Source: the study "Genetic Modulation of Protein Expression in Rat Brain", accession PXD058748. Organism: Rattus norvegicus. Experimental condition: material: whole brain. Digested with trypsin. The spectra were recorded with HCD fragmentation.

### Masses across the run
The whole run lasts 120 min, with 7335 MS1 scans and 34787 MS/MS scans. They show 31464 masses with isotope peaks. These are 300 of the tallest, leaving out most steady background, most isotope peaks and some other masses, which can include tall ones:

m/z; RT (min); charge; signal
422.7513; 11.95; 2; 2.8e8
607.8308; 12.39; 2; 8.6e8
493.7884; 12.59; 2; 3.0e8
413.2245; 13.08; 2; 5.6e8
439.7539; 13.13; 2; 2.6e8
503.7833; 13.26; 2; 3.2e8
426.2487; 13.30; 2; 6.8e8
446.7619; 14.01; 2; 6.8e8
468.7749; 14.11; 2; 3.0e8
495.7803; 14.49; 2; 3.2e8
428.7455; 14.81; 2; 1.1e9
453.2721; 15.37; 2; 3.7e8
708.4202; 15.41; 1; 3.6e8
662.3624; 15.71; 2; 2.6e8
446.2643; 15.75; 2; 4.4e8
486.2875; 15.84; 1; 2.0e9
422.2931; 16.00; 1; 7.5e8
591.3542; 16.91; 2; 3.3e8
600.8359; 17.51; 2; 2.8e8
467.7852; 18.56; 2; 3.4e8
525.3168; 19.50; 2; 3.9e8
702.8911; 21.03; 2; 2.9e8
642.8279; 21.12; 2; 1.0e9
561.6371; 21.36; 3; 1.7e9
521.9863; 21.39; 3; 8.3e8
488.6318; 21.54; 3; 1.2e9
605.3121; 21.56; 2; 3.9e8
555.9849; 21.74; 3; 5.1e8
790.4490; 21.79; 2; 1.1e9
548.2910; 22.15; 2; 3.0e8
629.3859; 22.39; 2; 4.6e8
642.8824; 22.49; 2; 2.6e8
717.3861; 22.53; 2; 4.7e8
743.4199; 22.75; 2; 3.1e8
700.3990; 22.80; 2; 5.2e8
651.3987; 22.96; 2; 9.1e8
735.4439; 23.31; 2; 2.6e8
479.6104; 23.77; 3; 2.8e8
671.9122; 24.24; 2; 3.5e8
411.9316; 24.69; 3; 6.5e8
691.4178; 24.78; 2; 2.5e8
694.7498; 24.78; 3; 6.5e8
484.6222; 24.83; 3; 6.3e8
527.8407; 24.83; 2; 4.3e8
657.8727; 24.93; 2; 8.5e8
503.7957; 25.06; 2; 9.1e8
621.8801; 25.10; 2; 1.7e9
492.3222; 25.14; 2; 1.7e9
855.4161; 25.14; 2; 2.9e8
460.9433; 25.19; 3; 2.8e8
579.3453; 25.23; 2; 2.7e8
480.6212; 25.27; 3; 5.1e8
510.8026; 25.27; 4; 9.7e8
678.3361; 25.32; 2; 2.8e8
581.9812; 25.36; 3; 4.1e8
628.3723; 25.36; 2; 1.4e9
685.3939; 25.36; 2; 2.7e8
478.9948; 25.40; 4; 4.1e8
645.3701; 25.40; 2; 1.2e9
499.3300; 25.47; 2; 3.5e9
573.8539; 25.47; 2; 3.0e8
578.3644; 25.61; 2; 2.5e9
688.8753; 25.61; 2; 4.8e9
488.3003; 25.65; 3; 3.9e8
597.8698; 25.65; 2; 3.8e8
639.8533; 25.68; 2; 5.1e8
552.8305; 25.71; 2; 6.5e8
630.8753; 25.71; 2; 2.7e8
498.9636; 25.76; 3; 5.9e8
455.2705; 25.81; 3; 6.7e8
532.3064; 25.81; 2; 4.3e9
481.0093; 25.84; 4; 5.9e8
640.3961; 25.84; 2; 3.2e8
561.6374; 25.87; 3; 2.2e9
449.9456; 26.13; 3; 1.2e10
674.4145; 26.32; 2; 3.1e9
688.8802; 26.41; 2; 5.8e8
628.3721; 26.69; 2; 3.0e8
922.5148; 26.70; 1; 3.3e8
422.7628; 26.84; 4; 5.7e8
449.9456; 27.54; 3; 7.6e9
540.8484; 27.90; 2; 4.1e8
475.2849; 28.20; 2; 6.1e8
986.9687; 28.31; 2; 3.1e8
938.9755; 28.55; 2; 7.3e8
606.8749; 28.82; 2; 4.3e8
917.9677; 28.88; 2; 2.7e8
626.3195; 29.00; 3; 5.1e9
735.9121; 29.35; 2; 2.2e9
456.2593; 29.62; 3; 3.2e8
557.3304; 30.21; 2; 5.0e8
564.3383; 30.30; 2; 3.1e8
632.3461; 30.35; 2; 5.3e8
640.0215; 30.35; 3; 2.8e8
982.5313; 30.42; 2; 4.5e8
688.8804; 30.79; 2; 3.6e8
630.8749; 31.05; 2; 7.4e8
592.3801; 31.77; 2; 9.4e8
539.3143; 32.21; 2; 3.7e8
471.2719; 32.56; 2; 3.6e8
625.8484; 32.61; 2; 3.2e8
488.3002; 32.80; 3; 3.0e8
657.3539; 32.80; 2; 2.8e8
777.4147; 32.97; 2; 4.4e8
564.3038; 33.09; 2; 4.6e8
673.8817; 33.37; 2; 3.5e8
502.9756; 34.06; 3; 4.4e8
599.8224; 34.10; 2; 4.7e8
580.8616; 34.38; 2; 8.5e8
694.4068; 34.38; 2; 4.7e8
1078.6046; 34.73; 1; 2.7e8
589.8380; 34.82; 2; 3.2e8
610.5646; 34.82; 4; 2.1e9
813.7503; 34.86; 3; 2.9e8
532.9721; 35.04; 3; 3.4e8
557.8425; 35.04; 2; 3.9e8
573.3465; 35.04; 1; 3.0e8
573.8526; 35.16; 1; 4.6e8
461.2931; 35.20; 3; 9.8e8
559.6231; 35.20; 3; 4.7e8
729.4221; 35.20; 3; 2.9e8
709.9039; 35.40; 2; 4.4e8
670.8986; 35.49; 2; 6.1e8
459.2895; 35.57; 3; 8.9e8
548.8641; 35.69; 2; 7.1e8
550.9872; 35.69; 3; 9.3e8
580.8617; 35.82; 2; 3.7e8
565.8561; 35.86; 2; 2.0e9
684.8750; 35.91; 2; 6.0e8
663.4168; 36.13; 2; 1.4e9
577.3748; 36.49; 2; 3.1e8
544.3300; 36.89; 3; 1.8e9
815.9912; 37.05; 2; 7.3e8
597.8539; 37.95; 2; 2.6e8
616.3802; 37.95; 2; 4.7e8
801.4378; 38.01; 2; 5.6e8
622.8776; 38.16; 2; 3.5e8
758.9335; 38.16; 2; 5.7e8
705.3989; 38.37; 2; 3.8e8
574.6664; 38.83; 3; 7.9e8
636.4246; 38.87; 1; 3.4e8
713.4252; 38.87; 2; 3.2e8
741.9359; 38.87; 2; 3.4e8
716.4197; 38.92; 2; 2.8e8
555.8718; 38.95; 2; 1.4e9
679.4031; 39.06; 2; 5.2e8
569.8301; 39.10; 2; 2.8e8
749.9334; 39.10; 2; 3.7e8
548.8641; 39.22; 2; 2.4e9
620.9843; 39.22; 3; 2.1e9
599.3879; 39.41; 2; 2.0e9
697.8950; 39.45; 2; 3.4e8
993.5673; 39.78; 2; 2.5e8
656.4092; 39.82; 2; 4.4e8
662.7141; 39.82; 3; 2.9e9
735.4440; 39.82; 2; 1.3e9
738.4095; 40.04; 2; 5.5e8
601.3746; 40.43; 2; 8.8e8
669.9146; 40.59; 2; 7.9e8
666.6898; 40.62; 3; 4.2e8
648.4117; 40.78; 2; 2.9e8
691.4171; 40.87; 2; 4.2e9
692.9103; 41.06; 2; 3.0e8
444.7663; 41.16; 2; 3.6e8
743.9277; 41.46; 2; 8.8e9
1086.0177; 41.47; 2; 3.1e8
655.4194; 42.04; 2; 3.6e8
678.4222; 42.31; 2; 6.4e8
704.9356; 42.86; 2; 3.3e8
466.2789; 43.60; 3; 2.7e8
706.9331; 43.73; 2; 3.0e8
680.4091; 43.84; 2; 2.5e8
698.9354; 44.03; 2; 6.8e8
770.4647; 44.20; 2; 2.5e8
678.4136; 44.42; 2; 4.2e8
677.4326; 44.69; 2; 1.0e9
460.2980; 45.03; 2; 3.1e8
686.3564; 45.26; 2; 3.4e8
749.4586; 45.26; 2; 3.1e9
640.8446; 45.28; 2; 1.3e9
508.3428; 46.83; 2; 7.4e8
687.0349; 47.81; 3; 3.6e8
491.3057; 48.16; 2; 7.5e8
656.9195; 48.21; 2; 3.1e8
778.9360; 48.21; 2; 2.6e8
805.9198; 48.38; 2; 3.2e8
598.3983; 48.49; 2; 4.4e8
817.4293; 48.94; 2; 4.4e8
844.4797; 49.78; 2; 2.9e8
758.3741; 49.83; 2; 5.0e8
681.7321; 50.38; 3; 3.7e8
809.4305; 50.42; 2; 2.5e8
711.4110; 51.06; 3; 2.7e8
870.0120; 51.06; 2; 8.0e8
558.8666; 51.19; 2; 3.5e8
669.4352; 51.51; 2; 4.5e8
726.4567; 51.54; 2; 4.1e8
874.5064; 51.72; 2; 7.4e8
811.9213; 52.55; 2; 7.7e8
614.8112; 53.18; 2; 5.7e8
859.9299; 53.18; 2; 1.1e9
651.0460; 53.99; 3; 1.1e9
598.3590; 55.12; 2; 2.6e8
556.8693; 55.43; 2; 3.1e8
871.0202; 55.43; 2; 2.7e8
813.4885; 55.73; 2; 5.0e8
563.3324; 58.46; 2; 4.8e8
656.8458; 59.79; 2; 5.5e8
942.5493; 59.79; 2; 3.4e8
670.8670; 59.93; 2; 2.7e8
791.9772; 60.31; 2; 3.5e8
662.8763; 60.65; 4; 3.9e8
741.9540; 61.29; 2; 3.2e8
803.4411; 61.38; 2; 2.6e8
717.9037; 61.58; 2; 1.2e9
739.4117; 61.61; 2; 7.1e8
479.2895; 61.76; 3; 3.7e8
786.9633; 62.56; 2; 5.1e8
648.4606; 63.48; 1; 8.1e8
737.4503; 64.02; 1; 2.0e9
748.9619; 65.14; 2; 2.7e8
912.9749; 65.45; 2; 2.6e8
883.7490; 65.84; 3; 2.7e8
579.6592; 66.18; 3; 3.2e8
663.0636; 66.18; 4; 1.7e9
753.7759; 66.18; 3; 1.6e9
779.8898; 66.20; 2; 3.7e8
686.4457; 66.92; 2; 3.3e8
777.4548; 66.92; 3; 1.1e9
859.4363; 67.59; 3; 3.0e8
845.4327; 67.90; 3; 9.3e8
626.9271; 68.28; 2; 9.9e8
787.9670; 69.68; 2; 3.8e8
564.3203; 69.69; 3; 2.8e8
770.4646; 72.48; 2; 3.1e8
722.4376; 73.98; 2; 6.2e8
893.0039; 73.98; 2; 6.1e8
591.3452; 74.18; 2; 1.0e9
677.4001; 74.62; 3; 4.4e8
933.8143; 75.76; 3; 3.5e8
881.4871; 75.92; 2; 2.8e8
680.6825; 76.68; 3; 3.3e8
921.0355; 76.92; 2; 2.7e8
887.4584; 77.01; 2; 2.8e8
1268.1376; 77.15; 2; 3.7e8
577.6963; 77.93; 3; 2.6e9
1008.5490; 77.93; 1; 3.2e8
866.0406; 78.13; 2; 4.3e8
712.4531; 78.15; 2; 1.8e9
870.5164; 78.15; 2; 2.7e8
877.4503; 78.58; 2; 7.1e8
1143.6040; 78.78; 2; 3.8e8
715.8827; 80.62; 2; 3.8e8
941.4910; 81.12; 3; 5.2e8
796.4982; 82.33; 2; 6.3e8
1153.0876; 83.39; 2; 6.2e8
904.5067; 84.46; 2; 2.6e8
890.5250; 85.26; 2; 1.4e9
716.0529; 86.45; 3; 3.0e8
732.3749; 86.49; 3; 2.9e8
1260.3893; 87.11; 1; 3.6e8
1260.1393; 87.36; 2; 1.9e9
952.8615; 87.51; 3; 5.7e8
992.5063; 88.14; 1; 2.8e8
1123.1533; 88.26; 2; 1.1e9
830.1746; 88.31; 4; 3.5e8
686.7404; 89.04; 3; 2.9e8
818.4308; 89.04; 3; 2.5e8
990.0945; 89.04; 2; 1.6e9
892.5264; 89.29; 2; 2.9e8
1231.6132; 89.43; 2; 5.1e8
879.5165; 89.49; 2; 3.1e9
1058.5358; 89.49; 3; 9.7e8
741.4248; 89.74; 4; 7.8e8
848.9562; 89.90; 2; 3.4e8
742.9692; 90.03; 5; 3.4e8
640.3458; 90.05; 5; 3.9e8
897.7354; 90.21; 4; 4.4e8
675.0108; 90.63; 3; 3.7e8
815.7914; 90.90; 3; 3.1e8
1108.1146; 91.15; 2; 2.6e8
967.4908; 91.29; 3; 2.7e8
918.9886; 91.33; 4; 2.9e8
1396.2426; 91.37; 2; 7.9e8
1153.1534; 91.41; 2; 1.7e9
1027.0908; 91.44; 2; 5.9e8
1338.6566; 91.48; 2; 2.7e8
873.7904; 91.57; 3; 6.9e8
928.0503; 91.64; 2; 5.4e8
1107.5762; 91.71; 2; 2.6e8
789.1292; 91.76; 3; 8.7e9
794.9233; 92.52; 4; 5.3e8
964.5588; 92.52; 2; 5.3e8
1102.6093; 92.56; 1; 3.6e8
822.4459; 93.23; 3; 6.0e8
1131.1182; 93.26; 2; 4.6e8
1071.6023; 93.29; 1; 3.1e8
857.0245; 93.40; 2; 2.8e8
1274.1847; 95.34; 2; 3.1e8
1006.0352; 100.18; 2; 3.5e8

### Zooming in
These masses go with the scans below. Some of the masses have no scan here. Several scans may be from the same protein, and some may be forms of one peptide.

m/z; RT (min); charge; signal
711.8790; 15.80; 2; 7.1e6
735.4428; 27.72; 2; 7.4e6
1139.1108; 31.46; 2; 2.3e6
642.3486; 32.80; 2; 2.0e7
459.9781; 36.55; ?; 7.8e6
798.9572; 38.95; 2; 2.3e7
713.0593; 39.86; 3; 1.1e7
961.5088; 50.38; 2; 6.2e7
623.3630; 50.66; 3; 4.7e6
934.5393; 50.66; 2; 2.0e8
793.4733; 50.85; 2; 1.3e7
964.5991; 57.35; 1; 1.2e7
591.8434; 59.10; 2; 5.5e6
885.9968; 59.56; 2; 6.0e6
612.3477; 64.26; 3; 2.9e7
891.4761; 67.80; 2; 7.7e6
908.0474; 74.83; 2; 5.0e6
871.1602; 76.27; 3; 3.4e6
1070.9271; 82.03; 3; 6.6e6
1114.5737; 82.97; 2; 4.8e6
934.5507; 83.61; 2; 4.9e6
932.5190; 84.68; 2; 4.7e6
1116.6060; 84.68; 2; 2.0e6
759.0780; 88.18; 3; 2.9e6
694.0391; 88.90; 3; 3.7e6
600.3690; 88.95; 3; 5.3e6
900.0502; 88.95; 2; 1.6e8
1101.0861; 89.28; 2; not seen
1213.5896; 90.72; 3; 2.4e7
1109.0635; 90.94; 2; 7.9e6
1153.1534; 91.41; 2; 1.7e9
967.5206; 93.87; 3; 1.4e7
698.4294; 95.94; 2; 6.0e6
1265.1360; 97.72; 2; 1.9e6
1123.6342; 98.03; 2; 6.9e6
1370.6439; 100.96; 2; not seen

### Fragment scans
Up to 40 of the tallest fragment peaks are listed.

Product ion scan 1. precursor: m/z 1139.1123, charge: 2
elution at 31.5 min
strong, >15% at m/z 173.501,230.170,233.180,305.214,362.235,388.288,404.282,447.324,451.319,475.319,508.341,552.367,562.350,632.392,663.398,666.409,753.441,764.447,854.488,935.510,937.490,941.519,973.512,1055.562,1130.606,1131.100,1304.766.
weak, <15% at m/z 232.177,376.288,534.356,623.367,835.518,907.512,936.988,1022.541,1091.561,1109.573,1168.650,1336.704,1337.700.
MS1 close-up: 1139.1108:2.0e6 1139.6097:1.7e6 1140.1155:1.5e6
Fragment annotation: 451.319 y1 +K(tmtpro); 552.367 y2 +T; 666.409 y3 +N; 753.441 y4 +S; 854.488 y5 +T; 941.519 y6 +S; 1055.562 y7 +N; 1168.650 y8 +L; 362.235 b1 +(tmtpro)-G; 475.319 b2 +L; 562.350 b3 +S; 663.398 b4 +T; 764.447 b5 +T; 935.510 b7 +GN; 1022.541 b8 +S; 1109.573 b9 +S; 1336.704 b11 +LN; 1091.561 b9-18; 447.324 a2; 534.356 a3; 907.512 a7; 1130.606 precursor-17^2; 305.214 intact tag; 1131.100 precursor-17^2 iso1; 1337.700 b11 iso1
Sequence: (tmtpro)-GLSTTGNSSLNSTSNTK(tmtpro) - 99%

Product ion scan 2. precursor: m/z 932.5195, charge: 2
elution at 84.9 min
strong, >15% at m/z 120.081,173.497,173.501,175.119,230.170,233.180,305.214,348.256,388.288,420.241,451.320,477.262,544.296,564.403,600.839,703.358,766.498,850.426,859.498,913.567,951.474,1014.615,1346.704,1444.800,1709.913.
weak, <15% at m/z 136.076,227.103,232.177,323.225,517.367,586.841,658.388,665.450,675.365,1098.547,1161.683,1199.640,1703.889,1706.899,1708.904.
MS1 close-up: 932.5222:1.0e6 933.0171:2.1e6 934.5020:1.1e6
Fragment annotation: 451.320 y1 +K(tmtpro); 564.403 y2 +L; 665.450 y3 +T; 766.498 y4 +T; 913.567 y5 +F; 1014.615 y6 +T; 1161.683 y7 +F; 1444.800 y10 +GPE; 420.241 b1 +(tmtpro)-D; 477.262 b2 +G; 703.358 b4 +PE; 850.426 b5 +F; 951.474 b6 +T; 1098.547 b7 +F; 675.365 a4; 227.103 internal PE; 120.081 imm. F; 305.214 intact tag
Sequence: (tmtpro)-DGPEFTFTTLK(tmtpro) - 99%

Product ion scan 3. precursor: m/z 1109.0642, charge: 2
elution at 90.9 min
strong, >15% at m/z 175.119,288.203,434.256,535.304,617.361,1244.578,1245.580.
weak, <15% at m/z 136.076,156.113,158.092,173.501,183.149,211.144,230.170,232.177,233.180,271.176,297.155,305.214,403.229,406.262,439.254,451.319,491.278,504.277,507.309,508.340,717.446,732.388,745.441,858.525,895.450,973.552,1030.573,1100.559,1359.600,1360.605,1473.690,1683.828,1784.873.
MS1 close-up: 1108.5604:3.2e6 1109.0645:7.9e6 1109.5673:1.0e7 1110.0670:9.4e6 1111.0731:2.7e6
Fragment annotation: 175.119 y1 +R; 288.203 y2 +L; 403.229 y3 +D; 504.277 y4 +T; 617.361 y5 +I; 732.388 y6 +D; 895.450 y7 +Y; 1244.578 y10 +GYE; 1359.600 y11 +D; 434.256 b1 +(tmtpro)-E; 535.304 b2 +T; 745.441 b4 +PI; 858.525 b5 +L; 973.552 b6 +D; 1030.573 b7 +G; 158.092 y1-17; 271.176 y2-17; 406.262 a1; 507.309 a2; 717.446 a4; 1100.559 precursor-17^2; 183.149 internal PI-28; 211.144 internal PI; 439.254 internal PILD; 136.076 imm. Y; 305.214 intact tag; 1245.580 y10 iso1; 1360.605 y11 iso1
Sequence: (tmtpro)-ETPILDGYEYDITDLR - 99%

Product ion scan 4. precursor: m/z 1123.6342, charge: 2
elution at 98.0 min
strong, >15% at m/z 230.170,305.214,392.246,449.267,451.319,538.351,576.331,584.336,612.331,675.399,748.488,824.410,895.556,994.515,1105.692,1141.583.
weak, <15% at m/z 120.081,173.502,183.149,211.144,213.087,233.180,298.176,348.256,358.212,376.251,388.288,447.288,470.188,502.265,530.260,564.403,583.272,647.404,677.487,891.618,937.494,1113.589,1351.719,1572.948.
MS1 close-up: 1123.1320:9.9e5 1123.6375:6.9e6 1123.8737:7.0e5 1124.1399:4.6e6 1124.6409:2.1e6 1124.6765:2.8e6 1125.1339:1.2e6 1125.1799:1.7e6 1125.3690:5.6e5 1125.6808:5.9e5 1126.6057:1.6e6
Fragment annotation: 451.319 y1 +K(tmtpro); 538.351 y2 +S; 748.488 y4 +PL; 895.556 y5 +F; 1105.692 y7 +PL; 392.246 b1 +(tmtpro)-S; 449.267 b2 +G; 612.331 b3 +Y; 824.410 b5 +PD; 937.494 b6 +I; 994.515 b7 +G; 1141.583 b8 +F; 1351.719 b10 +PL; 584.336 a3; 1113.589 a8; 183.149 internal PL-28; 211.144 internal PL; 213.087 internal PD; 298.176 internal PLS; 358.212 internal FPL; 530.260 internal PDIGF; 120.081 imm. F; 305.214 intact tag
Sequence: (tmtpro)-SGYPDIGFPLFPLSK(tmtpro) - 99%

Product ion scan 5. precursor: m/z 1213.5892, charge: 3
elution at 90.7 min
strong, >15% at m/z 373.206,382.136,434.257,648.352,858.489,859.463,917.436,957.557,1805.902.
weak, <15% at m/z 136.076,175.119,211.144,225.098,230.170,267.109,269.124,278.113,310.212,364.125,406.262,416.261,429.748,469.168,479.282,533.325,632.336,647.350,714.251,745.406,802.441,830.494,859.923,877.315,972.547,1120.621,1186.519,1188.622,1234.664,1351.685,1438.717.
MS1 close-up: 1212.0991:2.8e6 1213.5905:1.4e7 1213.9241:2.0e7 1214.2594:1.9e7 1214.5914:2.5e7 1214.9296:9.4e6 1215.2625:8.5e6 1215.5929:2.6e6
Fragment annotation: 175.119 y1 +R; 416.261 y3 +QI; 632.336 y5 +SE; 802.441 y7 +GL; 859.463 y8 +G; 972.547 y9 +I; 1188.622 y11 +SE; 1351.685 y12 +Y; 1438.717 y13 +S; 1805.902 y17; 434.257 b1 +(tmtpro)-E; 533.325 b2 +V; 648.352 b3 +D; 745.406 b4 +P; 858.489 b5 +L; 957.557 b6 +V; 1120.621 b7 +Y; 1234.664 b8 +N; 859.923 b12^2; 917.436 b13^2 +D; 406.262 a1; 830.494 a5; 211.144 internal PL; 225.098 internal SH; 267.109 internal HE; 269.124 internal PGN; 278.113 internal YN; 310.212 internal PLV; 364.125 internal HED-18; 382.136 internal HED; 469.168 internal SHED; 136.076 imm. Y
Sequence: (tmtpro)-EVDPLVYNMSHEDPGNVSYSEIGGLSEQIR - 99%

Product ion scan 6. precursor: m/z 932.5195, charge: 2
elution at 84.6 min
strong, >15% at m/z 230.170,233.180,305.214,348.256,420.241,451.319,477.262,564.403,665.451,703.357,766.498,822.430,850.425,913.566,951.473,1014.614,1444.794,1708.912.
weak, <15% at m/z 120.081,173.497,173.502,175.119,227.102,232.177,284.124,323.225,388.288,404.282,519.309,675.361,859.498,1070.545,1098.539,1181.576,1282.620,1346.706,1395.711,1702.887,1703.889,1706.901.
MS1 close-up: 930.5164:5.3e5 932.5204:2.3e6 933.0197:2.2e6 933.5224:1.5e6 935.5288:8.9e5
Same precursor as scan 2 and at about the same time. Shared peaks include that scan's b7, y1, y2, y3, y4, y5, y6 and y10.
Fragment annotation: 451.319 y1 +K(tmtpro); 564.403 y2 +L; 665.451 y3 +T; 766.498 y4 +T; 913.566 y5 +F; 1014.614 y6 +T; 1444.794 y10; 420.241 b1 +(tmtpro)-D; 477.262 b2 +G; 703.357 b4 +PE; 850.425 b5 +F; 951.473 b6 +T; 1098.539 b7 +F; 1181.576 b8-18; 1282.620 b9-18; 1395.711 b10-18; 675.361 a4; 822.430 a5; 1070.545 a7; 227.102 internal PE; 284.124 internal GPE; 120.081 imm. F; 305.214 intact tag
Sequence: (tmtpro)-DGPEFTFTTLK(tmtpro) - 99%

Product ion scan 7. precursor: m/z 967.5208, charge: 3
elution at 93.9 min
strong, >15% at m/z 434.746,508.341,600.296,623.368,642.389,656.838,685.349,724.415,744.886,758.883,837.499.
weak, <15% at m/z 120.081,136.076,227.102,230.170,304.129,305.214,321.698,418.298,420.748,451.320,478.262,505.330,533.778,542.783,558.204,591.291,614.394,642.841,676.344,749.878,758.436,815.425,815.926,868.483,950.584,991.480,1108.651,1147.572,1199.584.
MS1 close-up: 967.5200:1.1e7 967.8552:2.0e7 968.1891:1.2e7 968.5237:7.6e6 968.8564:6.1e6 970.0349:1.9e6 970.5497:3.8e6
Fragment annotation: 451.320 y1 +K(tmtpro); 508.341 y2 +G; 623.368 y3 +D; 724.415 y4 +T; 837.499 y5 +L; 950.584 y6 +I; 1108.651 y8 +GT; 418.298 b1 +(tmtpro)-I; 505.330 b2 +S; 642.389 b3 +H; 321.698 b3^2; 868.483 b5 +PE; 434.746 b5^2; 478.262 b6^2 +S; 542.783 b7^2 +E; 1199.584 b8 +D; 600.296 b8^2; 656.838 b9^2 +L; 685.349 b10^2 +G; 758.883 b11^2 +F; 815.425 b12^2 +L; 533.778 b7-18^2; 591.291 b8-18^2; 676.344 b10-18^2; 749.878 b11-18^2; 614.394 a3; 227.102 internal PE; 558.204 internal PESED; 120.081 imm. F; 136.076 imm. Y; 305.214 intact tag; 815.926 b12^2 iso1
Sequence: (tmtpro)-ISHPESEDLGFLYGTILTDGK(tmtpro) - 99%

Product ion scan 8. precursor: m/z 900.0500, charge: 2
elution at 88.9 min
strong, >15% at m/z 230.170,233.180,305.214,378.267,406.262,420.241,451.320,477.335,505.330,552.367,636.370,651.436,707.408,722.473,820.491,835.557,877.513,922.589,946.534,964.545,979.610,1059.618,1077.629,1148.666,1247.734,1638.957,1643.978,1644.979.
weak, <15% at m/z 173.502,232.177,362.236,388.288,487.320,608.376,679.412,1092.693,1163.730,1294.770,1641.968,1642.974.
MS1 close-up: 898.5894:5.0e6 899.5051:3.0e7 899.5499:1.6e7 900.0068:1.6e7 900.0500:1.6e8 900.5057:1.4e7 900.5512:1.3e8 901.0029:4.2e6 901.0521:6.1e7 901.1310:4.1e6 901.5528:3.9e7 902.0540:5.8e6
Fragment annotation: 451.320 y1 +K(tmtpro); 552.367 y2 +T; 651.436 y3 +V; 722.473 y4 +A; 835.557 y5 +L; 922.589 y6 +S; 979.610 y7 +G; 1092.693 y8 +L; 1163.730 y9 +A; 1294.770 y10 +M; 406.262 b1 +(tmtpro)-T; 505.330 b2 +V; 636.370 b3 +M; 707.408 b4 +A; 820.491 b5 +L; 877.513 b6 +G; 964.545 b7 +S; 1077.629 b8 +L; 1148.666 b9 +A; 1247.734 b10 +V; 487.320 b2-18; 946.534 b7-18; 1059.618 b8-18; 378.267 a1; 477.335 a2; 608.376 a3; 679.412 a4; 305.214 intact tag
Sequence: (tmtpro)-TVMALGSLAVTK(tmtpro) - 99%

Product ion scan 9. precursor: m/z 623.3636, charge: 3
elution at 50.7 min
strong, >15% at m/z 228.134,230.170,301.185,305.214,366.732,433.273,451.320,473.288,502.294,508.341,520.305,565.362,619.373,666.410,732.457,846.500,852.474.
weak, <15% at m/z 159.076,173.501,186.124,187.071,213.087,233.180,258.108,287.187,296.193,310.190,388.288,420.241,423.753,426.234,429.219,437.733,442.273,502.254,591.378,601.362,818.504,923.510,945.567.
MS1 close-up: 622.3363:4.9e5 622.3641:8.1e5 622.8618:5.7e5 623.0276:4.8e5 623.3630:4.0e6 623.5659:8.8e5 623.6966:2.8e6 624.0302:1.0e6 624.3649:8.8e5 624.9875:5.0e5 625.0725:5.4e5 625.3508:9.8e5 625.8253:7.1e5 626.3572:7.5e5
Fragment annotation: 451.320 y1 +K(tmtpro); 508.341 y2 +G; 565.362 y3 +G; 666.410 y4 +T; 852.474 y6 +GE; 923.510 y7 +A; 433.273 b1 +(tmtpro)-Q; 520.305 b2 +S; 619.373 b3 +V; 732.457 b4 +L; 846.500 b5 +N; 945.567 b6 +V; 502.294 b2-18; 601.362 b3-18; 591.378 a3; 818.504 a5; 159.076 internal TG; 187.071 internal GE; 228.134 internal LN; 258.108 internal AGE; 305.214 intact tag
Sequence: (tmtpro)-QSVLNVAGETGGK(tmtpro) - 99%

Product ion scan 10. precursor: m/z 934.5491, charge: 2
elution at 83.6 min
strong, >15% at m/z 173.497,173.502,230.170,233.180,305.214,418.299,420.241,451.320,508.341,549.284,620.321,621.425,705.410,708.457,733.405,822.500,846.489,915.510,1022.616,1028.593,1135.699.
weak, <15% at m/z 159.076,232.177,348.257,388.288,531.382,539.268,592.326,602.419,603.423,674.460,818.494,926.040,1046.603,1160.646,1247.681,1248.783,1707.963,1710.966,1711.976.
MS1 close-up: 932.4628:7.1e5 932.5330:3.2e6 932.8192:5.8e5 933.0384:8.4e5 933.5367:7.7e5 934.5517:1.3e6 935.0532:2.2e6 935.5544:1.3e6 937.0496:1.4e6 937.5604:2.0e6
Fragment annotation: 451.320 y1 +K(tmtpro); 508.341 y2 +G; 621.425 y3 +L; 708.457 y4 +S; 822.500 y5 +N; 1022.616 y7 +SI; 1135.699 y8 +I; 1248.783 y9 +L; 420.241 b1 +(tmtpro)-D; 549.284 b2 +E; 620.321 b3 +A; 733.405 b4 +L; 846.489 b5 +I; 1046.603 b7 +SI; 1160.646 b8 +N; 1247.681 b9 +S; 915.510 b6-18; 1028.593 b7-18; 592.326 a3; 705.410 a4; 818.494 a5; 926.040 precursor-17^2; 305.214 intact tag
Sequence: (tmtpro)-DEALISINSLGK(tmtpro) - 99%

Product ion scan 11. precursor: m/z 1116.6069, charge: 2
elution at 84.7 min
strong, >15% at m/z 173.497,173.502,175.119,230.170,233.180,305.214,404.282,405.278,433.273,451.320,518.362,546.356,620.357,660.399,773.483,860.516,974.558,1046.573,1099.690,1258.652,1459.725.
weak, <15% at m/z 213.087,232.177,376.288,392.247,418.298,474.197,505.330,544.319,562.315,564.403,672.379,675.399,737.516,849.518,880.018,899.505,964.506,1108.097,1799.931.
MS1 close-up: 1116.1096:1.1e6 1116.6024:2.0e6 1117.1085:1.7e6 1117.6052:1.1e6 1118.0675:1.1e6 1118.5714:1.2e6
Fragment annotation: 175.119 y1 +R; 544.319 y4 +QLQ; 672.379 y5 +Q; 899.505 y7 +NI; 1046.573 y8 +F; 1258.652 y10 +PD; 1459.725 y12 +SN; 1799.931 y15 +LNL; 433.273 b1 +(tmtpro)-Q; 546.356 b2 +L; 660.399 b3 +N; 773.483 b4 +L; 860.516 b5 +S; 974.558 b6 +N; 405.278 a1; 518.362 a2; 1108.097 precursor-17^2; 213.087 internal PD; 474.197 internal NPDF; 305.214 intact tag
Sequence: (tmtpro)-QLNLSNPDFNIQQLQR - 99%

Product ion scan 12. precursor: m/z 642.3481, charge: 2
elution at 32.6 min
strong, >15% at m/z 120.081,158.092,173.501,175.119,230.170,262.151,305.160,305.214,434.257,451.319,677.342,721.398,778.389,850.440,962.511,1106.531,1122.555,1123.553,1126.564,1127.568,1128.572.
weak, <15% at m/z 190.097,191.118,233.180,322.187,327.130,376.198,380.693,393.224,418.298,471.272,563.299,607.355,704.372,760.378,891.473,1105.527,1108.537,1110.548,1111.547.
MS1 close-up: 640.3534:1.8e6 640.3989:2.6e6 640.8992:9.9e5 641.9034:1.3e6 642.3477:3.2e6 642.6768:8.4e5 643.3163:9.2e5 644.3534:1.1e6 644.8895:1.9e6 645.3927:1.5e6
Fragment annotation: 175.119 y1 +R; 322.187 y2 +F; 393.224 y3 +A; 607.355 y5 +TI; 721.398 y6 +N; 850.440 y7 +E; 434.257 b1 +(tmtpro)-E; 563.299 b2 +E; 677.342 b3 +N; 778.389 b4 +T; 891.473 b5 +I; 962.511 b6 +A; 158.092 y1-17; 305.160 y2-17; 376.198 y3-17; 704.372 y6-17; 760.378 b4-18; 120.081 imm. F; 305.214 intact tag
Sequence: (tmtpro)-EENTIAFR - 99%

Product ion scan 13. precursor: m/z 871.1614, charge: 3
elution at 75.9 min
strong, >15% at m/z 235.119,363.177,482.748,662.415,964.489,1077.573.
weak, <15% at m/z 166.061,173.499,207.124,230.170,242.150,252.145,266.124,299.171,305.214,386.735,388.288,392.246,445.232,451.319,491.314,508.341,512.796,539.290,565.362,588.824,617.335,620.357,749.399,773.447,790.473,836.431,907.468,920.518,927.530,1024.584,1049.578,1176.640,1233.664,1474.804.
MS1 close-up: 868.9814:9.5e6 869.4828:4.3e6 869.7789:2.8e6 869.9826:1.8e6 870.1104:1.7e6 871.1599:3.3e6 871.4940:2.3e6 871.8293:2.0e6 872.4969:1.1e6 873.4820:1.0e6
Fragment annotation: 451.319 y1 +K(tmtpro); 508.341 y2 +G; 565.362 y3 +G; 662.415 y4 +P; 790.473 y5 +Q; 927.530 y6 +H; 1024.584 y7 +P; 512.796 y7^2; 392.246 b1 +(tmtpro)-S; 491.314 b2 +V; 620.357 b3 +E; 749.399 b4 +E; 836.431 b5 +S; 907.468 b6 +A; 964.489 b7 +G; 1077.573 b8 +L; 1176.640 b9 +V; 1233.664 b10 +G; 1474.804 b12 +LQ; 773.447 y5-17; 1049.578 a8; 207.124 internal PH-28; 235.119 internal PH; 242.150 internal LQ; 266.124 internal HQ; 299.171 internal GLQ; 363.177 internal PHQ; 305.214 intact tag
Sequence: (tmtpro)-SVEESAGLVGLQLPHQPGGK(tmtpro) - 99%

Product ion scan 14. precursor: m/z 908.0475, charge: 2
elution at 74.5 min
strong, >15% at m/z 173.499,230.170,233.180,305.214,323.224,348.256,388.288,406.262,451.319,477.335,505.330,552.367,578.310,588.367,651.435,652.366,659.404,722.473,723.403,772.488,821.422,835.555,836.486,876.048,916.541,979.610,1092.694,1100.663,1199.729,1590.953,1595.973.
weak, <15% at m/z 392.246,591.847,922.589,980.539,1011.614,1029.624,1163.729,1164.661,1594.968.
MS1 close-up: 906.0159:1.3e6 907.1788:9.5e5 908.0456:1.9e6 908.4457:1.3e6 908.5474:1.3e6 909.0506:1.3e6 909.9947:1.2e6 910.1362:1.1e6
Against scan 8, the neutral mass is about 16.00 Da heavier. Recurring here: that scan's y2, y3, y4, y5, y6, y7, y8 and y9. Moved by the same mass: that scan's b3 to 652.366, b4 to 723.403, b5 to 836.486, b7 to 980.539, b9 to 1164.661.
Fragment annotation: 451.319 y1 +K(tmtpro); 552.367 y2 +T; 651.435 y3 +V; 722.473 y4 +A; 835.555 y5 +L; 922.589 y6 +S; 979.610 y7 +G; 1092.694 y8 +L; 1163.729 y9 +A; 406.262 b1 +(tmtpro)-T; 505.330 b2 +V; 652.366 b3 +M(ox); 723.403 b4 +A; 836.486 b5 +L; 980.539 b7 +GS; 1164.661 b9 +LA; 588.367 b3-64; 659.404 b4-64; 772.488 b5-64; 916.541 b7-64; 1029.624 b8-64; 1100.663 b9-64; 1199.729 b10-64; 477.335 a2; 876.048 precursor-64^2; 305.214 intact tag
Sequence: (tmtpro)-TVM(ox)ALGSLAVTK(tmtpro) - 99%

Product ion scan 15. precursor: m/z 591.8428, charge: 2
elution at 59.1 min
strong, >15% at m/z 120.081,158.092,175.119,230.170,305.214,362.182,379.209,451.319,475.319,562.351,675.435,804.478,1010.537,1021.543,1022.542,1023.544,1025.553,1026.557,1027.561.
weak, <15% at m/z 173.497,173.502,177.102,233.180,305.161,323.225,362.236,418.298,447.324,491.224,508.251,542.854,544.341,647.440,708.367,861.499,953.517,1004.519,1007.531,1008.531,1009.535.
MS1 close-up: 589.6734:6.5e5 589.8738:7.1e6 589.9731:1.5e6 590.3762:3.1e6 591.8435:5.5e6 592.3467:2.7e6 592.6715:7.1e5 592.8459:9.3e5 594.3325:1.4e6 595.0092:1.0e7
Fragment annotation: 175.119 y1 +R; 379.209 y3 +GF; 508.251 y4 +E; 708.367 y6 +SI; 362.236 b1 +(tmtpro)-G; 475.319 b2 +L; 562.351 b3 +S; 675.435 b4 +I; 804.478 b5 +E; 861.499 b6 +G; 158.092 y1-17; 305.161 y2-17; 362.182 y3-17; 491.224 y4-17; 544.341 b3-18; 447.324 a2; 647.440 a4; 120.081 imm. F; 305.214 intact tag
Sequence: (tmtpro)-GLSIEGFR - 99%

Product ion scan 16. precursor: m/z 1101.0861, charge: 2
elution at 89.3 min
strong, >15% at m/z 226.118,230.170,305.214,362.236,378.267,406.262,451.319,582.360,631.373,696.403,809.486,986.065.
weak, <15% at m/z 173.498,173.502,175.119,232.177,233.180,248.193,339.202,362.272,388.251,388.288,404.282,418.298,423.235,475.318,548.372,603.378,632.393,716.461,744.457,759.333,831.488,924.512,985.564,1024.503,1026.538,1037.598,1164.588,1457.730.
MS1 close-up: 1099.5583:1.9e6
Fragment annotation: 451.319 y1 +K(tmtpro); 582.360 y2 +M; 696.403 y3 +N; 809.486 y4 +L; 924.512 y5 +D; 1037.598 y6 +I; 1457.730 y10; 406.262 b1 +(tmtpro)-T; 631.373 b3 +PQ; 744.457 b4 +I; 831.488 b5 +S; 1164.588 b8 +MSD; 378.267 a1; 475.318 a2; 603.378 a3; 716.461 a4; 226.118 internal PQ; 339.202 internal PQI; 305.214 intact tag
Sequence: (tmtpro)-TPQISMSDIDLNMK(tmtpro) - 90%

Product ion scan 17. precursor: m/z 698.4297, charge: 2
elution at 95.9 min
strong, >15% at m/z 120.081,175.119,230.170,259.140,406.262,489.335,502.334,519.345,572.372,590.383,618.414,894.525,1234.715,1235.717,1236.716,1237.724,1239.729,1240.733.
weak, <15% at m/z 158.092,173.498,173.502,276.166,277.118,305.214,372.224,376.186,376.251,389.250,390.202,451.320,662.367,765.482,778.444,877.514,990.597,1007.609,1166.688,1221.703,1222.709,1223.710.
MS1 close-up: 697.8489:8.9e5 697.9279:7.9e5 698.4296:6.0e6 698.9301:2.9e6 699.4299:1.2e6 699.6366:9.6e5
Fragment annotation: 175.119 y1 +R; 276.166 y2 +T; 389.250 y3 +L; 502.334 y4 +L; 778.444 y6 +FE; 877.514 y7 +V; 990.597 y8 +I; 406.262 b1 +(tmtpro)-T; 519.345 b2 +I; 618.414 b3 +V; 765.482 b4 +F; 894.525 b5 +E; 1007.609 b6 +L; 158.092 y1-17; 259.140 y2-17; 372.224 y3-17; 376.186 internal VFE; 390.202 internal FEL; 120.081 imm. F; 305.214 intact tag
Sequence: (tmtpro)-TIVFELLTR - 99%

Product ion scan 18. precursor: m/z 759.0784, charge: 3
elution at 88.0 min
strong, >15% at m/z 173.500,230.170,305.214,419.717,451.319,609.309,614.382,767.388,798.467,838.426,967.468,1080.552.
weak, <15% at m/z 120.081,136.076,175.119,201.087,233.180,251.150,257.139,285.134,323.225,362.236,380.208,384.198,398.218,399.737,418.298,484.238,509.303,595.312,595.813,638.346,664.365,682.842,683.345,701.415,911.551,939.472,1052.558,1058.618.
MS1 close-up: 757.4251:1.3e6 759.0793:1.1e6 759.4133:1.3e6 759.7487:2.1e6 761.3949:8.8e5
Fragment annotation: 451.319 y1 +K(tmtpro); 614.382 y2 +Y; 701.415 y3 +S; 798.467 y4 +P; 399.737 y4^2; 911.551 y5 +L; 1058.618 y6 +F; 362.236 b1 +(tmtpro)-G; 509.303 b2 +F; 638.346 b3 +E; 767.388 b4 +E; 838.426 b5 +A; 967.468 b6 +E; 1080.552 b7 +I; 609.309 b8^2 +H; 682.842 b9^2 +F; 939.472 a6; 1052.558 a7; 201.087 internal EA; 251.150 internal IH; 257.139 internal HF-28; 285.134 internal HF; 398.218 internal IHF; 120.081 imm. F; 136.076 imm. Y; 305.214 intact tag; 683.345 b9^2 iso1
Sequence: (tmtpro)-GFEEAEIHFLPSYK(tmtpro) - 99%

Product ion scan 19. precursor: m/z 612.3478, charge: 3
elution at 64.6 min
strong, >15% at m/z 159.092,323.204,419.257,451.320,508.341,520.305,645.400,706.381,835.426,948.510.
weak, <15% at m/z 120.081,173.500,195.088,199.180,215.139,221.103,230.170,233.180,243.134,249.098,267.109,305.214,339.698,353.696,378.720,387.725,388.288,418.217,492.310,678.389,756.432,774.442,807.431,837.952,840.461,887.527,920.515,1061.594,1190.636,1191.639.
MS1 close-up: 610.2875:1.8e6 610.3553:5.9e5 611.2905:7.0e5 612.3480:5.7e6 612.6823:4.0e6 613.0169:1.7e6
Fragment annotation: 451.320 y1 +K(tmtpro); 508.341 y2 +G; 645.400 y3 +H; 323.204 y3^2; 774.442 y4 +E; 387.725 y4^2; 887.527 y5 +L; 419.257 b1 +(tmtpro)-N; 520.305 b2 +T; 706.381 b3 +W; 835.426 b4 +E; 948.510 b5 +I; 1061.594 b6 +L; 1190.636 b7 +E; 756.432 y4-18; 378.720 y4-18^2; 492.310 a2; 678.389 a3; 807.431 a4; 920.515 a5; 195.088 internal HG; 215.139 internal EI-28; 243.134 internal EI; 249.098 internal EH-18; 267.109 internal EH; 159.092 imm. W; 305.214 intact tag; 1191.639 b7 iso1
Sequence: (tmtpro)-NTWEILEHGK(tmtpro) - 99%

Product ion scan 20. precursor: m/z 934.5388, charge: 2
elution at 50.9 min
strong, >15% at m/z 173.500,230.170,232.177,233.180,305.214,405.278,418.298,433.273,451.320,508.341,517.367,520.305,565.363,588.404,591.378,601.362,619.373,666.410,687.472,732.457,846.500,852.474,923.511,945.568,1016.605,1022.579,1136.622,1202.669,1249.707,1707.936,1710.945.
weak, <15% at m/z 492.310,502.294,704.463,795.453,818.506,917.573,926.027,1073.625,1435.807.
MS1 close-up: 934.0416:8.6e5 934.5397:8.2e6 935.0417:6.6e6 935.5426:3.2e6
Same neutral mass as scan 9, in a different charge state and at about the same time. Recurring here: that scan's b5, b6, y1, y2, y3, y4, y6 and y7.
Fragment annotation: 451.320 y1 +K(tmtpro); 508.341 y2 +G; 565.363 y3 +G; 666.410 y4 +T; 795.453 y5 +E; 852.474 y6 +G; 923.511 y7 +A; 1022.579 y8 +V; 1136.622 y9 +N; 1249.707 y10 +L; 1435.807 y12 +SV; 433.273 b1 +(tmtpro)-Q; 520.305 b2 +S; 619.373 b3 +V; 732.457 b4 +L; 846.500 b5 +N; 945.568 b6 +V; 1016.605 b7 +A; 1073.625 b8 +G; 1202.669 b9 +E; 502.294 b2-18; 601.362 b3-18; 405.278 a1; 492.310 a2; 591.378 a3; 704.463 a4; 818.506 a5; 917.573 a6; 926.027 precursor-17^2; 305.214 intact tag
Sequence: (tmtpro)-QSVLNVAGETGGK(tmtpro) - 99%

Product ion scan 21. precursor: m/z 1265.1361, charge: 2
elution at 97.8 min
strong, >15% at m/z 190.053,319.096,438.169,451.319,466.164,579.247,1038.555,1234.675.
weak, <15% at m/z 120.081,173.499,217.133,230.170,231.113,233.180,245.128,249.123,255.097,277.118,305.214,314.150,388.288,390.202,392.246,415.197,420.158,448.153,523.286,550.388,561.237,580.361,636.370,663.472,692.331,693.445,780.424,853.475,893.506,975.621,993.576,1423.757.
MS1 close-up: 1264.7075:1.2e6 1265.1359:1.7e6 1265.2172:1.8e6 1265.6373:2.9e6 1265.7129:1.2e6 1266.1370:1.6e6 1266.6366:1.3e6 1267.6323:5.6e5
Fragment annotation: 451.319 y1 +K(tmtpro); 580.361 y2 +E; 693.445 y3 +L; 853.475 y4 +C(cam); 1038.555 y6 +GQ; 1234.675 y8 +PV; 190.053 b1 +(ac)-M(ox); 319.096 b2 +E; 466.164 b3 +F; 579.247 b4 +L; 692.331 b5 +L; 255.097 b2-64; 448.153 b3-18; 561.237 b4-18; 438.169 a3; 217.133 internal PF-28; 245.128 internal PF; 249.123 internal EF-28; 277.118 internal EF; 390.202 internal EFL; 120.081 imm. F; 305.214 intact tag
Sequence: (ac)-M(ox)EFLLGNPFSTPVGQC(cam)LEK(tmtpro) - 99%

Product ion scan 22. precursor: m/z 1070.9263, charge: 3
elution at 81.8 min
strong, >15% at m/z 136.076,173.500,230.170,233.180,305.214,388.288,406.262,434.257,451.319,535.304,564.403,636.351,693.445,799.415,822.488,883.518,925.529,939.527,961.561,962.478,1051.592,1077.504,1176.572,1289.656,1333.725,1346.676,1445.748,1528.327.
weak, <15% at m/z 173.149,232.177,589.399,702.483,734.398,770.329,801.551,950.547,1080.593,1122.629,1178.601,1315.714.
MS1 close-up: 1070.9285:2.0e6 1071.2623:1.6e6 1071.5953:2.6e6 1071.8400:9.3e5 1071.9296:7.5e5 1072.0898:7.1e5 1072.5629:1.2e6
Fragment annotation: 451.319 y1 +K(tmtpro); 564.403 y2 +L; 693.445 y3 +E; 822.488 y4 +E; 950.547 y5 +Q; 1051.592 y6 +T; 1122.629 y7 +A; 1333.725 y9 +PN; 883.518 y10^2 +K(tmtpro); 961.561 y12^2 +GV; 434.257 b1 +(tmtpro)-E; 535.304 b2 +T; 636.351 b3 +T; 799.415 b4 +Y; 962.478 b5 +Y; 1077.504 b6 +D; 1176.572 b7 +V; 1289.656 b8 +L; 1346.676 b9 +G; 1445.748 b10 +V; 939.527 b11^2 +K(tmtpro); 1080.593 b14^2 +PNA; 1315.714 y9-18; 406.262 a1; 589.399 internal GVK(tmtpro); 702.483 internal LGVK(tmtpro); 136.076 imm. Y; 305.214 intact tag
Sequence: (tmtpro)-ETTYYDVLGVK(tmtpro)PNATQEELK(tmtpro) - 99%

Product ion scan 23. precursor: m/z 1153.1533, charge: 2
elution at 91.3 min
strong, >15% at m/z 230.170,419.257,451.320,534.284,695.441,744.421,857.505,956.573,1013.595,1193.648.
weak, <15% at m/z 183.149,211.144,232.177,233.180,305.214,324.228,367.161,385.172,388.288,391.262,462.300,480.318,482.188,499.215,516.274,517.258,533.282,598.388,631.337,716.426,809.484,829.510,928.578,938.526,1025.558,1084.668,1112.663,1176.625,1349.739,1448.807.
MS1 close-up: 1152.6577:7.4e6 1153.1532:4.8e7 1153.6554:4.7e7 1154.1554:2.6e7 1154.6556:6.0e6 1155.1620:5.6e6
Fragment annotation: 451.320 y1 +K(tmtpro); 598.388 y2 +F; 695.441 y3 +P; 809.484 y4 +N; 938.526 y5 +E; 1025.558 y6 +S; 1193.648 y8 +PA; 1349.739 y10 +GV; 1448.807 y11 +V; 419.257 b1 +(tmtpro)-N; 534.284 b2 +D; 631.337 b3 +P; 744.421 b4 +L; 857.505 b5 +L; 956.573 b6 +V; 1013.595 b7 +G; 1112.663 b8 +V; 1176.625 y8-17; 516.274 b2-18; 517.258 b2-17; 391.262 a1; 716.426 a4; 829.510 a5; 928.578 a6; 1084.668 a8; 183.149 internal PL-28; 211.144 internal PL; 324.228 internal PLL; 385.172 internal PASE; 480.318 internal PLLVG; 499.215 internal PASEN; 305.214 intact tag
Sequence: (tmtpro)-NDPLLVGVPASENPFK(tmtpro) - 99%

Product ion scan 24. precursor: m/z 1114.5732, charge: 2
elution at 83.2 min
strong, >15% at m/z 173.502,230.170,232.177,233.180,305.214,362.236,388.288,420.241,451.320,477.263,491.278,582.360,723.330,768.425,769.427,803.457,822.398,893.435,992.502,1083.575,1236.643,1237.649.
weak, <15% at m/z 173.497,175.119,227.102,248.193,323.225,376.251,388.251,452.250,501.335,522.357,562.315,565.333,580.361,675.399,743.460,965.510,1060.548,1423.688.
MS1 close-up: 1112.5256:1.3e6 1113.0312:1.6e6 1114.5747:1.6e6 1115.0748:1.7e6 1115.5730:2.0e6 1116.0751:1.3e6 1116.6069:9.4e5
Fragment annotation: 451.320 y1 +K(tmtpro); 582.360 y2 +M; 768.425 y4 +GE; 1236.643 y8; 362.236 b1 +(tmtpro)-G; 477.263 b2 +D; 723.330 b4 +MD; 822.398 b5 +V; 893.435 b6 +A; 992.502 b7 +V; 565.333 y2-17; 227.102 internal PE; 305.214 intact tag; 769.427 y4 iso1
Sequence: (tmtpro)-GDMDVAVPEIEGEMK(tmtpro) - 99%

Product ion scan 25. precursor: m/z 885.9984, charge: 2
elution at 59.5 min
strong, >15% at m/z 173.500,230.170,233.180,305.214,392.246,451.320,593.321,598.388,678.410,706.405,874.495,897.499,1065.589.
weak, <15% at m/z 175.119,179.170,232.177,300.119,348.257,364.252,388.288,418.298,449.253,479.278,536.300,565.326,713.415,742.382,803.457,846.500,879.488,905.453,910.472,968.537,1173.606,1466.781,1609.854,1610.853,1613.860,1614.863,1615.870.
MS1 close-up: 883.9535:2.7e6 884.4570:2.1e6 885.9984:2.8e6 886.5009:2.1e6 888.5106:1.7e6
Fragment annotation: 451.320 y1 +K(tmtpro); 598.388 y2 +F; 713.415 y3 +D; 897.499 y5 +PS; 968.537 y6 +A; 1065.589 y7 +P; 392.246 b1 +(tmtpro)-S; 479.278 b2 +S; 536.300 b3 +G; 593.321 b4 +G; 706.405 b5 +L; 803.457 b6 +P; 874.495 b7 +A; 1173.606 b10 +PSD; 879.488 y5-18; 364.252 a1; 565.326 a4; 678.410 a5; 846.500 a7; 300.119 internal PSD; 305.214 intact tag
Sequence: (tmtpro)-SSGGLPAPSDFK(tmtpro) - 99%

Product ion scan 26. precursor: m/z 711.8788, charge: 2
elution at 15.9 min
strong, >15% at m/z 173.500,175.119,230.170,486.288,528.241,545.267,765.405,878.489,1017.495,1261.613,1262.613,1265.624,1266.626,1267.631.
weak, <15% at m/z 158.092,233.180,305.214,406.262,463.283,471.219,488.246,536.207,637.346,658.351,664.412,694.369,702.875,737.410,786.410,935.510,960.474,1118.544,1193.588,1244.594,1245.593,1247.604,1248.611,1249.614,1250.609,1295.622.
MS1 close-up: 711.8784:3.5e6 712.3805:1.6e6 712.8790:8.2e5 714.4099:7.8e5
Fragment annotation: 175.119 y1 +R; 488.246 y4 +PSE; 545.267 y5 +G; 658.351 y6 +L; 786.410 y8 +GA; 960.474 y10 +SS; 1017.495 y11 +G; 406.262 b1 +(tmtpro)-T; 463.283 b2 +G; 637.346 b4 +SS; 694.369 b5 +G; 765.405 b6 +A; 878.489 b7 +L; 935.510 b8 +G; 158.092 y1-17; 471.219 y4-17; 528.241 y5-17; 737.410 a6; 702.875 precursor-18^2; 305.214 intact tag
Sequence: (tmtpro)-TGSSGALGPSER - 99%

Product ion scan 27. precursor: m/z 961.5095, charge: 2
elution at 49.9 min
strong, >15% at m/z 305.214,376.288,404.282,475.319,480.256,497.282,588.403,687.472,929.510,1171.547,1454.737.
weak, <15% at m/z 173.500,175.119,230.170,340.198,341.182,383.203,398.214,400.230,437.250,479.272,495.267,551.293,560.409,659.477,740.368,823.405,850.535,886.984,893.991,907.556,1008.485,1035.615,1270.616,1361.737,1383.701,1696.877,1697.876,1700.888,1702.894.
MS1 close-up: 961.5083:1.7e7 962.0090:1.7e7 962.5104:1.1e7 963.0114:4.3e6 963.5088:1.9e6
Fragment annotation: 175.119 y1 +R; 400.230 y4 +PGA; 497.282 y5 +P; 740.368 y7 +NE; 404.282 b1 +(tmtpro)-V; 475.319 b2 +A; 588.403 b3 +L; 687.472 b4 +V; 850.535 b5 +Y; 907.556 b6 +G; 1035.615 b7 +Q; 383.203 y4-17; 480.256 y5-17; 823.405 y8-64; 1008.485 y10-64; 1171.547 y11-64; 1270.616 y12-64; 1383.701 y13-64; 1454.737 y14-64; 1361.737 b10-64; 376.288 a1; 560.409 a3; 659.477 a4; 929.510 precursor-64^2; 305.214 intact tag
Sequence: (tmtpro)-VALVYGQM(ox)NEPPGAR - 99%

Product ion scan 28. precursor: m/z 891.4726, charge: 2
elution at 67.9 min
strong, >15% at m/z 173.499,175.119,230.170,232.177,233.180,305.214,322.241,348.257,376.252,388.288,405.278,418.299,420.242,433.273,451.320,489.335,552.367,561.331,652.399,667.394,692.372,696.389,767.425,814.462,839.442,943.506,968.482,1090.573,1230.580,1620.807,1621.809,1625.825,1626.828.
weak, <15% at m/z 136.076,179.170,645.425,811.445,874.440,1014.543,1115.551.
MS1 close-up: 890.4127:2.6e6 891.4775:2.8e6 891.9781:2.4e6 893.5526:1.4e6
Fragment annotation: 451.320 y1 +K(tmtpro); 552.367 y2 +T; 667.394 y3 +D; 814.462 y4 +F; 943.506 y5 +E; 1090.573 y6 +F; 433.273 b1 +(tmtpro)-Q; 561.331 b2 +Q; 692.372 b3 +M; 839.442 b4 +F; 968.482 b5 +E; 1115.551 b6 +F; 1230.580 b7 +D; 405.278 a1; 811.445 a4; 305.214 intact tag
Sequence: (tmtpro)-QQMFEFDTK(tmtpro) - 99%

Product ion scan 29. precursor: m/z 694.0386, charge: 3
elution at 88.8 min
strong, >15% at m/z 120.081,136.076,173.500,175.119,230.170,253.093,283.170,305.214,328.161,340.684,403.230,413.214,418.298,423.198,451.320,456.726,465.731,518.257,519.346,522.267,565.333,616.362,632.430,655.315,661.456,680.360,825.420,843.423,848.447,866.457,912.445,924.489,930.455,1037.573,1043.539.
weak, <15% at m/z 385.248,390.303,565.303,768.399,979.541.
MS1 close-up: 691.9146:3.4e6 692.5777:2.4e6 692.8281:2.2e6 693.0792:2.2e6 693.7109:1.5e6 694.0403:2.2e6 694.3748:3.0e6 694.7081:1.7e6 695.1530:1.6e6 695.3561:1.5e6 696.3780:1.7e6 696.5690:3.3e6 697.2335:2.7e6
Fragment annotation: 175.119 y1 +R; 403.230 y3 +VE; 518.257 y4 +D; 655.315 y5 +H; 328.161 y5^2; 768.399 y6 +I; 825.420 y7 +G; 413.214 y7^2; 924.489 y8 +V; 1037.573 y9 +L; 418.298 b1 +(tmtpro)-L; 565.333 b2 +M(ox); 680.360 b3 +D; 843.423 b4 +Y; 930.455 b5 +S; 1043.539 b6 +L; 616.362 b3-64; 866.457 b5-64; 912.445 b5-18; 979.541 b6-64; 390.303 a1; 253.093 internal HD; 423.198 internal GIHD; 136.076 imm. Y; 305.214 intact tag
Sequence: (tmtpro)-LM(ox)DYSLLVGIHDVER - 99%

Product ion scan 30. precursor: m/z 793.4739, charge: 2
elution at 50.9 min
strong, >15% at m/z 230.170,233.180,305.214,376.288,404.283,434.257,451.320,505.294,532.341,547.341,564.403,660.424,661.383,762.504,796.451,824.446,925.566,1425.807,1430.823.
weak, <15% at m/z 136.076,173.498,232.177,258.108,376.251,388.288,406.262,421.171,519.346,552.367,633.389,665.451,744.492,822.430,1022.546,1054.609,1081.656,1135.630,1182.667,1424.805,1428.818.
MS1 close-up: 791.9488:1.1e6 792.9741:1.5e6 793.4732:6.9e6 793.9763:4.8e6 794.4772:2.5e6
Fragment annotation: 451.320 y1 +K(tmtpro); 564.403 y2 +L; 665.451 y3 +T; 762.504 y4 +P; 925.566 y5 +Y; 1054.609 y6 +E; 1182.667 y7 +Q; 404.283 b1 +(tmtpro)-V; 532.341 b2 +Q; 661.383 b3 +E; 824.446 b4 +Y; 1022.546 b6 +PT; 1135.630 b7 +L; 744.492 y4-18; 376.288 a1; 633.389 a3; 796.451 a4; 258.108 internal QE; 421.171 internal QEY; 136.076 imm. Y; 305.214 intact tag
Sequence: (tmtpro)-VQEYPTLK(tmtpro) - 99%

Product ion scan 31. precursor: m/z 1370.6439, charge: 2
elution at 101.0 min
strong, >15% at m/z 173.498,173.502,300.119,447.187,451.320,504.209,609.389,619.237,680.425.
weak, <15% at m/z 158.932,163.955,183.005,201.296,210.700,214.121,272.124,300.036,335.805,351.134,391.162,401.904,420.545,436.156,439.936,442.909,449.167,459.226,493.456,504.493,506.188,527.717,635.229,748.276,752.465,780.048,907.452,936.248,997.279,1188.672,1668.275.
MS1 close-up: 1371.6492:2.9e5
Fragment annotation: 451.320 y1 +K(tmtpro); 609.389 y3 +GT; 680.425 y4 +A; 300.119 b3 +(ac)-ADA; 447.187 b4 +F; 504.209 b5 +G; 619.237 b6 +D; 748.276 b7 +E; 272.124 a3; 391.162 internal DAFG; 449.167 internal FGDE
Sequence: (ac)-ADAFGDELFSVFEDDSTTAAGTK(tmtpro) - 90%

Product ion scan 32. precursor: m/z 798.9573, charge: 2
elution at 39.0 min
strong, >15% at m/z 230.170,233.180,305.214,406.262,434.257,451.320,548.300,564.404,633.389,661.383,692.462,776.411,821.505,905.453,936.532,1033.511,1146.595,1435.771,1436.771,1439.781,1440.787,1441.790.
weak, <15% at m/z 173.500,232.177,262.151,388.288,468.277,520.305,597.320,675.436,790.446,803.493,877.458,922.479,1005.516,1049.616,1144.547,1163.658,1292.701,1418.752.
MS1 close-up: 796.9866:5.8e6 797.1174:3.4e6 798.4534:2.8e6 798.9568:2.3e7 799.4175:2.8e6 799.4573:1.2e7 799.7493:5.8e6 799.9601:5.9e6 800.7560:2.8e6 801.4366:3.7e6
Fragment annotation: 451.320 y1 +K(tmtpro); 564.404 y2 +L; 692.462 y3 +Q; 821.505 y4 +E; 936.532 y5 +D; 1049.616 y6 +L; 548.300 b2 +(tmtpro)-DQ; 661.383 b3 +L; 776.411 b4 +D; 905.453 b5 +E; 1033.511 b6 +Q; 1146.595 b7 +L; 675.436 y3-17; 803.493 y4-18; 520.305 a2; 633.389 a3; 877.458 a5; 1005.516 a6; 790.446 precursor-17^2; 305.214 intact tag
Sequence: (tmtpro)-DQLDEQLK(tmtpro) - 99%

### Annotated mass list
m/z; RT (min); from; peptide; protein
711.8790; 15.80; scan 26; (tmtpro)-TGSSGALGPSER; Ppp1r12c
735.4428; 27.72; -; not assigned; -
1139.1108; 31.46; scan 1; (tmtpro)-GLSTTGNSSLNSTSNTK(tmtpro); Zfr
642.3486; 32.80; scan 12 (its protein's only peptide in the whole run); (tmtpro)-EENTIAFR; Mcoln1 (rests on one peptide)
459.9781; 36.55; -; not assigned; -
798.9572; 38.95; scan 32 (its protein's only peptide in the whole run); (tmtpro)-DQLDEQLK(tmtpro); Cfap157 (rests on one peptide)
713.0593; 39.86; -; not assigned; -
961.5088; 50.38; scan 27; (tmtpro)-VALVYGQM(ox)NEPPGAR; Atp5f1b
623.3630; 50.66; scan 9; (tmtpro)-QSVLNVAGETGGK(tmtpro); Slc6a17
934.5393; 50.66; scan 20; (tmtpro)-QSVLNVAGETGGK(tmtpro); Slc6a17
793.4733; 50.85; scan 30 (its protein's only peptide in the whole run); (tmtpro)-VQEYPTLK(tmtpro); Maea (rests on one peptide)
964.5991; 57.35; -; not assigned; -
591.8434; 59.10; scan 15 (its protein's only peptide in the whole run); (tmtpro)-GLSIEGFR; Ip6k1 (rests on one peptide)
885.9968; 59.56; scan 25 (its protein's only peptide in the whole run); (tmtpro)-SSGGLPAPSDFK(tmtpro); Dpp8 (rests on one peptide)
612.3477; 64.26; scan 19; (tmtpro)-NTWEILEHGK(tmtpro); Tstd3
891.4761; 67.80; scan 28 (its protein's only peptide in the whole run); (tmtpro)-QQMFEFDTK(tmtpro); Uchl5 (rests on one peptide)
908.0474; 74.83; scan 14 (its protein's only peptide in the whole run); (tmtpro)-TVM(ox)ALGSLAVTK(tmtpro); Tagln (rests on one peptide)
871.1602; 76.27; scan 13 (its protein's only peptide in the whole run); (tmtpro)-SVEESAGLVGLQLPHQPGGK(tmtpro); Fmc1 (rests on one peptide)
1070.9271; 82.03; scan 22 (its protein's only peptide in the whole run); (tmtpro)-ETTYYDVLGVK(tmtpro)PNATQEELK(tmtpro); Dnaja1 (rests on one peptide)
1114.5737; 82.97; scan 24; (tmtpro)-GDMDVAVPEIEGEMK(tmtpro); Ahnak
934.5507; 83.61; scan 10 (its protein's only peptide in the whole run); (tmtpro)-DEALISINSLGK(tmtpro); Ganc (rests on one peptide)
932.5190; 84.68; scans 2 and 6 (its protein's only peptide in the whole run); (tmtpro)-DGPEFTFTTLK(tmtpro); Il6st (rests on one peptide)
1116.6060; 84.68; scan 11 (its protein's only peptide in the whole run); (tmtpro)-QLNLSNPDFNIQQLQR; Syt9 (rests on one peptide)
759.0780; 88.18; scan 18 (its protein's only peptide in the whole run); (tmtpro)-GFEEAEIHFLPSYK(tmtpro); Inpp5e (rests on one peptide)
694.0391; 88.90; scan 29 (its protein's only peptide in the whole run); (tmtpro)-LM(ox)DYSLLVGIHDVER; Pip4k2a (rests on one peptide)
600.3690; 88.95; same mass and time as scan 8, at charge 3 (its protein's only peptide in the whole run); (tmtpro)-TVMALGSLAVTK(tmtpro); Tagln (rests on one peptide)
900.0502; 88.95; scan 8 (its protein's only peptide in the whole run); (tmtpro)-TVMALGSLAVTK(tmtpro); Tagln (rests on one peptide)
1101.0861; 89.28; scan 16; (tmtpro)-TPQISMSDIDLNMK(tmtpro); Ahnak
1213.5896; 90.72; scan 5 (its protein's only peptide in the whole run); (tmtpro)-EVDPLVYNMSHEDPGNVSYSEIGGLSEQIR; Psmc6 (rests on one peptide)
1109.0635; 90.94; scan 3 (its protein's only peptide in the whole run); (tmtpro)-ETPILDGYEYDITDLR; Astn1 (rests on one peptide)
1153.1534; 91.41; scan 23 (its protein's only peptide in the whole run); (tmtpro)-NDPLLVGVPASENPFK(tmtpro); Gng7 (rests on one peptide)
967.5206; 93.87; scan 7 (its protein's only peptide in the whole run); (tmtpro)-ISHPESEDLGFLYGTILTDGK(tmtpro); L3hypdh (rests on one peptide)
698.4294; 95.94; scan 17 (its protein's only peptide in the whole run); (tmtpro)-TIVFELLTR; Pde1b (rests on one peptide)
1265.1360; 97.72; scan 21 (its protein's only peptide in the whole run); (ac)-M(ox)EFLLGNPFSTPVGQC(cam)LEK(tmtpro); Tom1l2 (rests on one peptide)
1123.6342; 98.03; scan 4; (tmtpro)-SGYPDIGFPLFPLSK(tmtpro); Ube2o
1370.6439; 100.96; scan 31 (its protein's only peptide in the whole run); (ac)-ADAFGDELFSVFEDDSTTAAGTK(tmtpro); Mtrex (rests on one peptide)

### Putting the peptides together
- Scans 16 and 24: 2 peptides of AHNAK nucleoprotein (Ahnak, A0ABK0LFP9). These scans cover residues 1490-1504 and 4244-4257 of its 5678 residues.